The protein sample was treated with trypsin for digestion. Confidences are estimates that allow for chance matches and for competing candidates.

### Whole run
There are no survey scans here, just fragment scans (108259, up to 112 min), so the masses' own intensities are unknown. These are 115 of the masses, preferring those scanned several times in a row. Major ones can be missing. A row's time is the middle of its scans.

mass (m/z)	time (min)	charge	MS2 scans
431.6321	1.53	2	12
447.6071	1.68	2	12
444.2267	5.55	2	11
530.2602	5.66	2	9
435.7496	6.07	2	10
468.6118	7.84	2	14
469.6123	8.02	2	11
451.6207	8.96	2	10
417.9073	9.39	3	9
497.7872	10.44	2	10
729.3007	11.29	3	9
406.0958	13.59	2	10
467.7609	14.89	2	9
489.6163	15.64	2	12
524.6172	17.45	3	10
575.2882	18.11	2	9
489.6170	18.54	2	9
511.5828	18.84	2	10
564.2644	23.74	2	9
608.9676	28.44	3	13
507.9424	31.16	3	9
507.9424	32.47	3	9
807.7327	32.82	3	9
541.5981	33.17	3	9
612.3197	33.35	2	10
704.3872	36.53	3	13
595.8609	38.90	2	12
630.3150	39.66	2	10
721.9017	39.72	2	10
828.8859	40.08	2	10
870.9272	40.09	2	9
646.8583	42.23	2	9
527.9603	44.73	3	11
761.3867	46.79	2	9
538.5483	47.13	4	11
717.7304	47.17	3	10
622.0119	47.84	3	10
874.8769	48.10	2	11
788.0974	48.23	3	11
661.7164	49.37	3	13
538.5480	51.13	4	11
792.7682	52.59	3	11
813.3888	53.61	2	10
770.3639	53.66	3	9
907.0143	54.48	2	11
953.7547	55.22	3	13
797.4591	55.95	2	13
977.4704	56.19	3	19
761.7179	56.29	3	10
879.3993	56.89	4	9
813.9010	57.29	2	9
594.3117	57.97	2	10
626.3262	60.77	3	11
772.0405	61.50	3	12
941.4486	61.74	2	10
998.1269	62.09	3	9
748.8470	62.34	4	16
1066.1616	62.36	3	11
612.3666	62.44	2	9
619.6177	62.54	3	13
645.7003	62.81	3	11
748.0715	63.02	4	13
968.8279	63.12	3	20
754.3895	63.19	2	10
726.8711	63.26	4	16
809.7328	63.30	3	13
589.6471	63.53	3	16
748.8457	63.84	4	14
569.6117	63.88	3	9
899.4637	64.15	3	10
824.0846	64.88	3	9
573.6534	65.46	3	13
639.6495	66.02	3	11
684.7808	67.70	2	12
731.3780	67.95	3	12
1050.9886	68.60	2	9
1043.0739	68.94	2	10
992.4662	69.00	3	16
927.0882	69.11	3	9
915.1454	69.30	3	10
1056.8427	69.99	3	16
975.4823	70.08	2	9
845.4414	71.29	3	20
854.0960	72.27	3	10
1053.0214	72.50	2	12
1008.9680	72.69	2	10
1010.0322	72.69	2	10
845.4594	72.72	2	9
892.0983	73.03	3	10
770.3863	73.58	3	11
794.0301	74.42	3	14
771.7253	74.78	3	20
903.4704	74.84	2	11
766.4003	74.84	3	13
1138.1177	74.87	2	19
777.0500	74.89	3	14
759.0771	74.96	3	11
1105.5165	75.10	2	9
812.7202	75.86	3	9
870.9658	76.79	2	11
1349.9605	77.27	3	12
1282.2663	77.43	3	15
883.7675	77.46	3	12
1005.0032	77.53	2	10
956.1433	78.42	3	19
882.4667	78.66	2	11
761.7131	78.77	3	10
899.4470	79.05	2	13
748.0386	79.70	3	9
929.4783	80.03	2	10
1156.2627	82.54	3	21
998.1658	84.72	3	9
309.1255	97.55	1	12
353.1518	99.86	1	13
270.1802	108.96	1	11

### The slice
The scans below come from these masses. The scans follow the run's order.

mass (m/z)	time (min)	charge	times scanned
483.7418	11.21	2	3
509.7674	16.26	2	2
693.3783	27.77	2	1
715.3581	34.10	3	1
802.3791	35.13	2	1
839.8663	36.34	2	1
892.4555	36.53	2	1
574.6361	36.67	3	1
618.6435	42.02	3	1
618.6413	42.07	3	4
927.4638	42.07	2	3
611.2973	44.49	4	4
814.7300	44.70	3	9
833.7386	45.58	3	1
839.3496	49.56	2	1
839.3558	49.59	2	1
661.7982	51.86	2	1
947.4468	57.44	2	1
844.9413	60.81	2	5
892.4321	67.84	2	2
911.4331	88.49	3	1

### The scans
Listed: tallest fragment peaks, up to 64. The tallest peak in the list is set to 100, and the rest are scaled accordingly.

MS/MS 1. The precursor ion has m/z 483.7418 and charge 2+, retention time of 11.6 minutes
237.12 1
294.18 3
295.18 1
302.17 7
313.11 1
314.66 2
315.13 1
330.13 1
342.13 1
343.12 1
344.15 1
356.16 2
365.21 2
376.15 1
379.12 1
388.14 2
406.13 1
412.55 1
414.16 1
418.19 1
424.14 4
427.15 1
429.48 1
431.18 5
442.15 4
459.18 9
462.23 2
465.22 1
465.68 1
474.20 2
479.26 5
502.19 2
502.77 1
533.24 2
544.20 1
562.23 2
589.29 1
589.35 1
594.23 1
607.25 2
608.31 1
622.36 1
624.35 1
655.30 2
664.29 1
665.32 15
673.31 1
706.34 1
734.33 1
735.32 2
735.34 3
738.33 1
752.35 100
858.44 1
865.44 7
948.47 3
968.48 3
Proposed sequence: TLSGENAFK - 0.99
What each peak is: 294.18: y2, 365.21: y3, 479.26: y4, 608.31: y5, 665.32: y6, 752.35: y7, 865.44: y8, 302.17: b3, 673.31: b7, 462.23: y4-NH3, 734.33: y7-H2O, 735.34: y7-NH3, 655.30: b7-H2O, 315.13: internal-ENA, 388.14: internal-SGEN

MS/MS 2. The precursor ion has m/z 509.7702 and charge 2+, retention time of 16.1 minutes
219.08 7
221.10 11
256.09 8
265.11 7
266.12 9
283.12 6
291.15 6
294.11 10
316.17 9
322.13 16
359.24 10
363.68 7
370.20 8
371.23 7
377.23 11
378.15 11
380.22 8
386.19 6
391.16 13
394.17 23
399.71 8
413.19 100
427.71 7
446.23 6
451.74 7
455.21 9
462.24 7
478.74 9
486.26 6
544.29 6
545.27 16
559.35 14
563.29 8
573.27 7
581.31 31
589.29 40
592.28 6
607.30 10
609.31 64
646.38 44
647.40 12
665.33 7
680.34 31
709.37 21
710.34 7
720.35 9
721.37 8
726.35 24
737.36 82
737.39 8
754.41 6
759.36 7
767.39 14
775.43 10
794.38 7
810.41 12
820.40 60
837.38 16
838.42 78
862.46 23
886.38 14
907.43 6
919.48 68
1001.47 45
Proposed sequence: no confident match

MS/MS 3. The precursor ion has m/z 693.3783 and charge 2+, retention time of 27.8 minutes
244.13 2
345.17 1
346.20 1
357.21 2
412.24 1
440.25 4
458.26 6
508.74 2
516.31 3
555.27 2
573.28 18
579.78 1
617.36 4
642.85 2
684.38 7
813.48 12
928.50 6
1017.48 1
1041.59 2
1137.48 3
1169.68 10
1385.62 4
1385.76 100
Proposed sequence: TDKLDPVTGLAGAK - 0.99
What each peak is: 346.20: y4, 516.31: y6, 617.36: y7, 813.48: y9, 928.50: y10, 1041.59: y11, 1169.68: y12, 642.85: y13++, 345.17: b3, 458.26: b4, 573.28: b5, 440.25: b4-H2O, 555.27: b5-H2O, 684.38: precursor-H2O++, 1385.76: precursor, 244.13: internal-DK, 357.21: internal-DKL

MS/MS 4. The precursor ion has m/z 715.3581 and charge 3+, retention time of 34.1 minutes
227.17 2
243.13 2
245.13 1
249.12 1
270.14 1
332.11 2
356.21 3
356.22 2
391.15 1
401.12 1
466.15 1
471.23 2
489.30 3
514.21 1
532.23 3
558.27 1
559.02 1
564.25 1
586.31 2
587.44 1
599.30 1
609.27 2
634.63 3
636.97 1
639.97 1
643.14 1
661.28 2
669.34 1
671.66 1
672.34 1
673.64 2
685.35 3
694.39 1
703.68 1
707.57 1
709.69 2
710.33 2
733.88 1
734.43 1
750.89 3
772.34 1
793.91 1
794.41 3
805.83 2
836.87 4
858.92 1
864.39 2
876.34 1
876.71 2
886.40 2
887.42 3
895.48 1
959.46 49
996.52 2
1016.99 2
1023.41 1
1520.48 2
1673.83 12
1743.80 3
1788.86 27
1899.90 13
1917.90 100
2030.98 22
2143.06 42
Proposed sequence: IIEDSSLNEFTYKDKDVK - 0.90
What each peak is: 489.30: y4, 895.48: y7, 996.52: y8, 793.91: y13++, 1673.83: y14, 1788.86: y15, 1917.90: y16, 959.46: y16++, 639.97: y16+++, 2030.98: y17, 356.22: b3, 558.27: b5, 586.31: y5-H2O, 685.35: y11-NH3++, 1899.90: y16-H2O, 709.69: precursor-NH3+++, 332.11: internal-EDS

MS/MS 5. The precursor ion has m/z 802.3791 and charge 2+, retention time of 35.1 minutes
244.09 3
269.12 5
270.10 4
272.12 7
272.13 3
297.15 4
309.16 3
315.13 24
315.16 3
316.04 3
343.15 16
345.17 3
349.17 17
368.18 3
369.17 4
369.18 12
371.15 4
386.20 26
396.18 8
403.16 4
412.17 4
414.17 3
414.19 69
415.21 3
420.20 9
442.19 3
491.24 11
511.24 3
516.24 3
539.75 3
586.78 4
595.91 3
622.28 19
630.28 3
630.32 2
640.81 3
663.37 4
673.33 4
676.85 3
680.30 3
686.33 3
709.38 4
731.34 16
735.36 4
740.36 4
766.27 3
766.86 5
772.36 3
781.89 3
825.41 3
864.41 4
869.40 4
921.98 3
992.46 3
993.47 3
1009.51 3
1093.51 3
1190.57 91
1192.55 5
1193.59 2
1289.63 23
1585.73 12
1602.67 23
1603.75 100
Proposed sequence: AAGDVPTQEIMAASDK - 0.99
What each peak is: 349.17: y3, 420.20: y4, 491.24: y5, 622.28: y6, 735.36: y7, 864.41: y8, 992.46: y9, 1093.51: y10, 1190.57: y11, 1289.63: y12, 731.34: y14++, 766.86: y15++, 315.13: b4, 414.19: b5, 511.24: b6, 740.36: b8, 869.40: b9, 586.78: y11-H2O++, 396.18: b5-H2O, 1603.75: precursor, 272.12: internal-GDV, 369.18: internal-GDVP, 993.47: y9 13C

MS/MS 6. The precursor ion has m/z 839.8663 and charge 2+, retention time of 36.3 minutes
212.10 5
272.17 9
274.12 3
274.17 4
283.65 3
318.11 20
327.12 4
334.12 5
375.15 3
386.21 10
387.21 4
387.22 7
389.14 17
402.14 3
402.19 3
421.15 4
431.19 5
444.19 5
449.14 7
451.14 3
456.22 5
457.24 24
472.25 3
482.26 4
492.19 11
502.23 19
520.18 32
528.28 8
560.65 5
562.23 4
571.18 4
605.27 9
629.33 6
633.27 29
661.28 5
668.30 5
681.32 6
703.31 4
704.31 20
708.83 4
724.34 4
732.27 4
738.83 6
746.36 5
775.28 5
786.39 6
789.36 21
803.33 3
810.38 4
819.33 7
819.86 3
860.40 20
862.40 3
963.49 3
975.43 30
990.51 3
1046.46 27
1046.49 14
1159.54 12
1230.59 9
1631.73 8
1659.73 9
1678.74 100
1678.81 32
Proposed sequence: MADMALADAC[Carbamidomethyl]TAANPR - 0.99
What each peak is: 272.17: y2, 386.21: y3, 457.24: y4, 528.28: y5, 629.33: y6, 789.36: y7, 860.40: y8, 975.43: y9, 1046.46: y10, 1159.54: y11, 1230.59: y12, 681.32: y13++, 738.83: y14++, 318.11: b3, 449.14: b4, 520.18: b5, 633.27: b6, 704.31: b7, 819.33: b8, 605.27: a6, 212.10: internal-NP, 431.19: internal-DMAL

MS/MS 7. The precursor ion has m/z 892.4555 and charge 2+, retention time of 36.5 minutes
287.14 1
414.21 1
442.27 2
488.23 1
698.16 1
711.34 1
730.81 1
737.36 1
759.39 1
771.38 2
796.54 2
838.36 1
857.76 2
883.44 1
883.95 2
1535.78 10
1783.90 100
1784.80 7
Proposed sequence: TFHTGGVAGGDITQGLPR - 0.60; or something else - 0.40
What each peak is: 442.27: y4, 1535.78: y16, 771.38: b8, 759.39: y16-H2O++, 883.44: precursor-H2O++, 883.95: precursor-NH3++, 1783.90: precursor

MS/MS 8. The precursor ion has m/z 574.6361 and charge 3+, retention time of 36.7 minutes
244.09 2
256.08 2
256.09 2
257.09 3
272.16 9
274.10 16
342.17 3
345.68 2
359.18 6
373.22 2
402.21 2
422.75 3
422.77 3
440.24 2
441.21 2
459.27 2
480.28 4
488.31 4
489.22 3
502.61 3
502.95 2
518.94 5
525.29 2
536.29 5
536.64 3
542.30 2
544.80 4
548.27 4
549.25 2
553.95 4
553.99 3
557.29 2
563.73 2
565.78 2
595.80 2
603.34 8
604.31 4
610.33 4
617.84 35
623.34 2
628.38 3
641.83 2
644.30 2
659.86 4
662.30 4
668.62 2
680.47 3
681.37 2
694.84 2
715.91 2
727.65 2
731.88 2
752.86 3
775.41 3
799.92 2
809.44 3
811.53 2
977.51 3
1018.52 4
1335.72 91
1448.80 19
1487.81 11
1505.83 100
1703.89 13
Proposed sequence: DTGLTFQDIKDKVNK - 0.99
What each peak is: 488.31: y4, 603.34: y5, 422.77: y7++, 480.28: y8++, 617.84: y10++, 1335.72: y11, 1448.80: y12, 1505.83: y13, 502.61: y13+++, 536.29: y14+++, 274.10: b3, 659.86: y11-NH3++, 715.91: y12-H2O++, 1487.81: y13-H2O, 256.09: b3-H2O

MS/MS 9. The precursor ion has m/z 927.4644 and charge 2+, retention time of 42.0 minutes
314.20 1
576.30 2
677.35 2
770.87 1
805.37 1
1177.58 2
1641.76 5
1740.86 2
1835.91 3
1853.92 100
Proposed sequence: IVTFDTPFKDANGETAK - 0.90
What each peak is: 805.37: y8, 1177.58: y11, 770.87: y14++, 1641.76: y15, 1740.86: y16, 314.20: b3, 576.30: b5, 677.35: b6, 1853.92: precursor

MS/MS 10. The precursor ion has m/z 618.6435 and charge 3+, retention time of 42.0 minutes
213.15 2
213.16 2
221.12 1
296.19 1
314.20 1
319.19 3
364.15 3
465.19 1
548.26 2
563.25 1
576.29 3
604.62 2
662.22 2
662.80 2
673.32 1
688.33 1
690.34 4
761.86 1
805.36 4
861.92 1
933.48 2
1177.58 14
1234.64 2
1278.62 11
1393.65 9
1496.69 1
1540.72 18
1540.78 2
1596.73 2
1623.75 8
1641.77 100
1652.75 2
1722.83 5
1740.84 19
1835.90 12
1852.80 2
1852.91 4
The same neutral mass as scan 9, in a different charge state and at about the same time. The peaks in common include that scan's b3, b5, y8, y11, y15 and y16.
Proposed sequence: IVTFDTPFKDANGETAK - 0.99
What each peak is: 319.19: y3, 690.34: y7, 805.36: y8, 1177.58: y11, 1278.62: y12, 1393.65: y13, 1540.72: y14, 1641.77: y15, 1740.84: y16, 213.16: b2, 314.20: b3, 576.29: b5, 673.32: y7-NH3, 688.33: y13-H2O++, 761.86: y14-H2O++, 1623.75: y15-H2O, 1722.83: y16-H2O, 861.92: y16-H2O++, 364.15: internal-TFD

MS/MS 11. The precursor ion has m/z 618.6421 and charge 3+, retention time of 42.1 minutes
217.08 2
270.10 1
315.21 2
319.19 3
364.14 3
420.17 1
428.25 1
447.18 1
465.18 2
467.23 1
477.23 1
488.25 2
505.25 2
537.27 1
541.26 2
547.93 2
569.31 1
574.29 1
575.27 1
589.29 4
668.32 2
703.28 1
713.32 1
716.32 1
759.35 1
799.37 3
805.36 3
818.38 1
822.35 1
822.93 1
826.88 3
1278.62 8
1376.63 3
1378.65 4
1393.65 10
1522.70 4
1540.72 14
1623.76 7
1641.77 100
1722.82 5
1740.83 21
The same precursor as scan 10 and at about the same time. The peaks in common include that scan's y3, y8, y12, y13, y14, y15 and y16.
Proposed sequence: IVTFDTPFKDANGETAK - 0.99
What each peak is: 319.19: y3, 505.25: y5, 805.36: y8, 467.23: y9++, 589.29: y11++, 1278.62: y12, 1393.65: y13, 1540.72: y14, 1641.77: y15, 547.93: y15+++, 1740.83: y16, 1376.63: y13-NH3, 1522.70: y14-H2O, 1623.76: y15-H2O, 1722.82: y16-H2O, 574.29: b10-NH3++, 759.35: b14-H2O++, 488.25: internal-PFKD

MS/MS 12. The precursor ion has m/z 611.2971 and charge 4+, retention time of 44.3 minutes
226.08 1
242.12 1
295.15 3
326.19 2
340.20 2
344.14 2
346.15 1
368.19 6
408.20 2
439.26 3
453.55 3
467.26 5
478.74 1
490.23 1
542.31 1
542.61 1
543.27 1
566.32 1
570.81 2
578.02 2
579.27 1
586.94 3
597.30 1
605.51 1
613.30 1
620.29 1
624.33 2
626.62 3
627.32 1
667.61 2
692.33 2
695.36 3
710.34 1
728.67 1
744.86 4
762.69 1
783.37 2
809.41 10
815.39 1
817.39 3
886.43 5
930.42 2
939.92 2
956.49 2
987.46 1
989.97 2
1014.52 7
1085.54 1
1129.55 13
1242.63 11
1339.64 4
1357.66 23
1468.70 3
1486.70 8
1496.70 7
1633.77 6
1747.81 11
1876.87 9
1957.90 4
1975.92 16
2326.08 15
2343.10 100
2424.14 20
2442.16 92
Proposed sequence: VPGNVVENFEDIDKAPEERER - 0.99
What each peak is: 295.15: y4++, 815.39: y6, 408.20: y6++, 886.43: y7, 1014.52: y8, 1129.55: y9, 1242.63: y10, 1357.66: y11, 1486.70: y12, 1633.77: y13, 817.39: y13++, 1747.81: y14, 1876.87: y15, 1975.92: y16, 692.33: y17+++, 2343.10: y20, 368.19: b4, 467.26: b5, 566.32: b6, 695.36: b7, 809.41: b8, 956.49: b9, 1085.54: b10, 613.30: y10-NH3++, 1339.64: y11-H2O, 1468.70: y12-H2O, 930.42: y15-NH3++, 1957.90: y16-H2O, 2326.08: y20-NH3, 340.20: a4, 439.26: a5, 2442.16: precursor, 344.14: internal-DID, 490.23: internal-VENF

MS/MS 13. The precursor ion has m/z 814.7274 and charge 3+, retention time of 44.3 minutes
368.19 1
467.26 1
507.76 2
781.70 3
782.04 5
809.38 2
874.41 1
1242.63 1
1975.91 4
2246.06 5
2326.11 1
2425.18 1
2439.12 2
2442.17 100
The same neutral mass as scan 12, at another charge and at about the same time. Recurring here: scan 12's b4, b5, y10 and y16.
Proposed sequence: VPGNVVENFEDIDKAPEERER - 0.90
What each peak is: 507.76: y8++, 1242.63: y10, 874.41: y14++, 1975.91: y16, 2246.06: y19, 781.70: y20+++, 368.19: b4, 467.26: b5, 2326.11: y20-NH3, 2442.17: precursor, 782.04: y20+++ 13C

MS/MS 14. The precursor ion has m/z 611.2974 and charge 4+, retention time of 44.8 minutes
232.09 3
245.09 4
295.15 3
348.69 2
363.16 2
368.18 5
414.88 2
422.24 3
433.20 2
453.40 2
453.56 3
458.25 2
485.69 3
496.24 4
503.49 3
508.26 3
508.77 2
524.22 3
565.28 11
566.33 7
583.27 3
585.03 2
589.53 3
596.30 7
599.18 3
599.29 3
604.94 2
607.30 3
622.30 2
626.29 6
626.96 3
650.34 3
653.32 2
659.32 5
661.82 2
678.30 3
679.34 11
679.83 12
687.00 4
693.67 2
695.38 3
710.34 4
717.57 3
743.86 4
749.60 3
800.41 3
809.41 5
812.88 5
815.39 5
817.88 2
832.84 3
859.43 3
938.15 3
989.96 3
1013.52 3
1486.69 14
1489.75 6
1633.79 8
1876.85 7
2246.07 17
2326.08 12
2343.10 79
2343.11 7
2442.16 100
The same precursor as scan 12. The peaks in common include scan 12's b6, b8, y4++, y6, y12, y13, y15 and y20.
Proposed sequence: VPGNVVENFEDIDKAPEERER - 0.99
What each peak is: 295.15: y4++, 815.39: y6, 565.28: y9++, 414.88: y10+++, 679.34: y11++, 1486.69: y12, 743.86: y12++, 496.24: y12+++, 1633.79: y13, 583.27: y14+++, 1876.85: y15, 626.29: y15+++, 659.32: y16+++, 2246.07: y19, 2343.11: y20, 368.18: b4, 566.33: b6, 695.38: b7, 809.41: b8, 2326.08: y20-NH3, 2442.16: precursor, 596.30: internal-PGNVVE

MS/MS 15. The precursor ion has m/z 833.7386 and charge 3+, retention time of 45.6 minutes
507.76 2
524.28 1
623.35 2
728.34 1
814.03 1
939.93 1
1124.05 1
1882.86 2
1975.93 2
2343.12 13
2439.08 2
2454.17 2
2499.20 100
Proposed sequence: [Carbamidomethyl]-VPGNVVENFEDIDKAPEERER - 0.35; or something else - 0.65
What each peak is: 507.76: y8++, 1975.93: y16, 2343.12: y20, 524.28: b5, 623.35: b6, 2499.20: precursor

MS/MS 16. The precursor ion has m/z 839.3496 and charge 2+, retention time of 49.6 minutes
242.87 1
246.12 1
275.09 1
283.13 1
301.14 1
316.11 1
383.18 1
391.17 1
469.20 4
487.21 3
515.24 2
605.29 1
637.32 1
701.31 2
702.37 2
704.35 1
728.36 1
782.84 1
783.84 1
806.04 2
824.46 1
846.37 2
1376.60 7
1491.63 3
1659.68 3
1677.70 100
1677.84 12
Proposed sequence: DADGKPFDMFYEDK - 0.90
What each peak is: 391.17: y3, 701.31: y5, 1376.60: y11, 1491.63: y12, 487.21: b5, 846.37: b8, 469.20: b5-H2O, 1677.70: precursor

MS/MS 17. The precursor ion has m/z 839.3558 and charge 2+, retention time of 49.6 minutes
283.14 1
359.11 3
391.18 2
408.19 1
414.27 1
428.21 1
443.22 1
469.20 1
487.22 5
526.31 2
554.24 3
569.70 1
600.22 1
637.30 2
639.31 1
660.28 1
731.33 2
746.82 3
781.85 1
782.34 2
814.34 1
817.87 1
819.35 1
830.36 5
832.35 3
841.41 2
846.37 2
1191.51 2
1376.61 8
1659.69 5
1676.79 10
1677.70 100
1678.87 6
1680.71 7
The same precursor as scan 16 and at about the same time. Recurring here: scan 16's b5, b8, y3 and y11.
Proposed sequence: DADGKPFDMFYEDK - 0.99
What each peak is: 391.18: y3, 554.24: y4, 832.35: y6, 1191.51: y9, 1376.61: y11, 781.85: y13++, 359.11: b4, 487.22: b5, 731.33: b7, 846.37: b8, 814.34: y6-H2O, 469.20: b5-H2O, 830.36: precursor-H2O++, 1677.70: precursor

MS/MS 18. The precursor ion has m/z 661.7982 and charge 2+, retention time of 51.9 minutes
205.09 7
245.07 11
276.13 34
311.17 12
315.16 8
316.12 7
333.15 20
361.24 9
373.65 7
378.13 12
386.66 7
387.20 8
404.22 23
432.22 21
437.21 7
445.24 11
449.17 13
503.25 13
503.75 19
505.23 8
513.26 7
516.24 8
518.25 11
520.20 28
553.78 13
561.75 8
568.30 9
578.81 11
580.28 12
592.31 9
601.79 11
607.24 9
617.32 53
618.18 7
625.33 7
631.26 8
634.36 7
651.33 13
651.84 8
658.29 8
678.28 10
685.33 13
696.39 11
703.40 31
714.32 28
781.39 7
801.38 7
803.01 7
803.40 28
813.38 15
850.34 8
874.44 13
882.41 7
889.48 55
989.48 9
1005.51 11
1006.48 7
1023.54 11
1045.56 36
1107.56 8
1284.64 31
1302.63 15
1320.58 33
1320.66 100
Proposed sequence: AFDDAWVDVER - 0.99
What each peak is: 518.25: y4, 617.32: y5, 803.40: y6, 874.44: y7, 989.48: y8, 449.17: b4, 520.20: b5, 316.12: b3-H2O

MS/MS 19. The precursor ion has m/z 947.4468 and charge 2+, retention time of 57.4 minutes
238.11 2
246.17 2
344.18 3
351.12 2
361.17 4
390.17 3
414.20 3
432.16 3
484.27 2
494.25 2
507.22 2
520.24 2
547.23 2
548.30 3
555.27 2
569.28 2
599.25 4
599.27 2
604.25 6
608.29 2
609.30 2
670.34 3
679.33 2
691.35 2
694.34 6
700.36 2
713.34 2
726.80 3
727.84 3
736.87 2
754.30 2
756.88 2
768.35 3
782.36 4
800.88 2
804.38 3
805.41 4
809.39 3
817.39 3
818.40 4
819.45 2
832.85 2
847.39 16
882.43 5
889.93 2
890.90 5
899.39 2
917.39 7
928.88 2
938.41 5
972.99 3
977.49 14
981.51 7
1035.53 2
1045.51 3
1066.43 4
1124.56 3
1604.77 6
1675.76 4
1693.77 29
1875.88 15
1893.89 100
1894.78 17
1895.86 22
Proposed sequence: unassigned

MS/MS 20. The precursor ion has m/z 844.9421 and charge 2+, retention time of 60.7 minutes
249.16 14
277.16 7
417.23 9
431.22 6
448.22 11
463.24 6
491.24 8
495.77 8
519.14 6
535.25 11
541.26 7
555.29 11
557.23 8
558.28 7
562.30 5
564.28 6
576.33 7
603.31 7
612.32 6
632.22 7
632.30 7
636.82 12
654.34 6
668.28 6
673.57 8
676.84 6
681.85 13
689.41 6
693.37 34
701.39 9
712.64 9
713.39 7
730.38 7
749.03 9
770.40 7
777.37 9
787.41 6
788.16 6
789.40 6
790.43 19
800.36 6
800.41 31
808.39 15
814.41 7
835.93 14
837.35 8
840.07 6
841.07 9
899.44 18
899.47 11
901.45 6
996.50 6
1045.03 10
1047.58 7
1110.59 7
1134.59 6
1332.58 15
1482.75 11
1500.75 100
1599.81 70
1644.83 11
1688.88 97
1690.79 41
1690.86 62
Proposed sequence: TKEPGSLGEPLYLDVA - 0.99
What each peak is: 417.23: y4, 693.37: y6, 790.43: y7, 713.39: b7, 770.40: b8, 899.44: b9, 996.50: b10, 555.29: b11++, 636.82: b12++, 1500.75: b14, 1599.81: b15, 800.41: b15++, 901.45: y8-H2O, 1482.75: b14-H2O, 835.93: precursor-H2O++, 541.26: internal-PGSLGE, 701.39: internal-PLYLDV

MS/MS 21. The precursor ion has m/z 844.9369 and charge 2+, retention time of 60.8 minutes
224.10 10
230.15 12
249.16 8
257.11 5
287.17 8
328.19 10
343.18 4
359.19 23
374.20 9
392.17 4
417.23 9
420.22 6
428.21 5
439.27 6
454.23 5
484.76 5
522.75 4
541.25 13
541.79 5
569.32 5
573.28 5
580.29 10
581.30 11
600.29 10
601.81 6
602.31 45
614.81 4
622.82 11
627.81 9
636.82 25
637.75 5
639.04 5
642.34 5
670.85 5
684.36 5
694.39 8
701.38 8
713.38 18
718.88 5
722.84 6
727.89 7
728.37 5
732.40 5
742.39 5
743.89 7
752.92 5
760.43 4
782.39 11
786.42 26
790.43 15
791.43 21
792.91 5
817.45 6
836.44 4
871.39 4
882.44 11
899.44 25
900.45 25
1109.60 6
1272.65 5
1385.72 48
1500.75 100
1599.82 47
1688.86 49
The same precursor as scan 20 and at about the same time. Recurring here: scan 20's b7, b9, b12++, b14, b15, y4 and y7.
Proposed sequence: TKEPGSLGEPLYLDVA - 0.99
What each peak is: 417.23: y4, 580.29: y5, 790.43: y7, 230.15: b2, 359.19: b3, 600.29: b6, 713.38: b7, 899.44: b9, 1109.60: b11, 1272.65: b12, 636.82: b12++, 1385.72: b13, 1500.75: b14, 1599.82: b15, 627.81: b12-H2O++, 684.36: b13-H2O++, 791.43: b15-H2O++, 836.44: precursor-NH3++, 1688.86: precursor, 602.31: internal-PLYLD, 701.38: internal-PLYLDV, 900.45: b9 13C

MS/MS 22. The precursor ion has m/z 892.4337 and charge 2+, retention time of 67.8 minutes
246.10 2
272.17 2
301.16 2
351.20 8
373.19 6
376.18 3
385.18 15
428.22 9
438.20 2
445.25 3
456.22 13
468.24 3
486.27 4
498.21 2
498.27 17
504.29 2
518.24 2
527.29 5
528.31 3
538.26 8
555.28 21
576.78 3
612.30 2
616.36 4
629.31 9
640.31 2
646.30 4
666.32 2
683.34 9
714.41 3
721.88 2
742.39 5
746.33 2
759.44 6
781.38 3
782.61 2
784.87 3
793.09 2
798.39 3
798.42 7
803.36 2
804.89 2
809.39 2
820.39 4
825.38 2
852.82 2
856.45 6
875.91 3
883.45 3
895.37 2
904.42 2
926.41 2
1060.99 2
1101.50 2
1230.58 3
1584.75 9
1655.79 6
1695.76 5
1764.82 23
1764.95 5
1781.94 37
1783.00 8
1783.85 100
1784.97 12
Proposed sequence: GAAGQAVQNMNLMFGFK - 0.99
What each peak is: 351.20: y3, 498.27: y4, 629.31: y5, 742.39: y6, 856.45: y7, 1101.50: y9, 1584.75: y14, 1655.79: y15, 385.18: b5, 456.22: b6, 555.28: b7, 683.34: b8, 438.20: b6-H2O, 538.26: b7-NH3, 666.32: b8-NH3, 428.22: a6, 527.29: a7, 1783.85: precursor

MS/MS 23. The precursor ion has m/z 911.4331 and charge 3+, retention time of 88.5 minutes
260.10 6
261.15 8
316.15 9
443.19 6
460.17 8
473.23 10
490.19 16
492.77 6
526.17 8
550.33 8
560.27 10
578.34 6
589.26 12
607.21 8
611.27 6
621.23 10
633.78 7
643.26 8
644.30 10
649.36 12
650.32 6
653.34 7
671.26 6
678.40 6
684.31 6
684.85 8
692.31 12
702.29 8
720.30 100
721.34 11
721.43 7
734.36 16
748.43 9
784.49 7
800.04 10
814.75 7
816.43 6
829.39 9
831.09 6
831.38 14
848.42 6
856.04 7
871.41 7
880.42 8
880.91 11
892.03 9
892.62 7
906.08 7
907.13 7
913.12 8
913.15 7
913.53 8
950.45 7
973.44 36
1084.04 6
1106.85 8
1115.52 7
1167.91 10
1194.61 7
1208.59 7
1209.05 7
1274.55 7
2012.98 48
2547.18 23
Proposed sequence: VC[Carbamidomethyl]SELMPGVPQVAVFDTAFHQTMPA - 0.60; or something else - 0.40
What each peak is: 684.31: y6, 831.38: y7, 880.42: y16++, 2012.98: y19, 589.26: b5, 720.30: b6, 973.44: b9, 443.19: y8-NH3++, 702.29: b6-H2O, 692.31: a6

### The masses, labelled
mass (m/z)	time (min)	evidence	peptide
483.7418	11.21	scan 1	TLSGENAFK
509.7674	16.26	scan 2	unassigned
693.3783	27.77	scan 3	TDKLDPVTGLAGAK
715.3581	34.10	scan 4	IIEDSSLNEFTYKDKDVK
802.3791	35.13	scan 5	AAGDVPTQEIMAASDK
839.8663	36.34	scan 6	MADMALADAC[Carbamidomethyl]TAANPR
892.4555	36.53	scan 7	TFHTGGVAGGDITQGLPR (uncertain)
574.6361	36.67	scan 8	DTGLTFQDIKDKVNK
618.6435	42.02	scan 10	IVTFDTPFKDANGETAK
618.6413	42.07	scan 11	IVTFDTPFKDANGETAK
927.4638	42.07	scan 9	IVTFDTPFKDANGETAK
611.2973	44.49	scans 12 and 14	VPGNVVENFEDIDKAPEERER
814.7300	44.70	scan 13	VPGNVVENFEDIDKAPEERER
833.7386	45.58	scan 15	[Carbamidomethyl]-VPGNVVENFEDIDKAPEERER (only a guess)
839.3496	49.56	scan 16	DADGKPFDMFYEDK
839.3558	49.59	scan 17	DADGKPFDMFYEDK
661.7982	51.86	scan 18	AFDDAWVDVER
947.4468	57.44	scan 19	unassigned
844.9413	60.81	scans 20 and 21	TKEPGSLGEPLYLDVA
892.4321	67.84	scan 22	GAAGQAVQNMNLMFGFK
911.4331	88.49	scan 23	VC[Carbamidomethyl]SELMPGVPQVAVFDTAFHQTMPA (uncertain)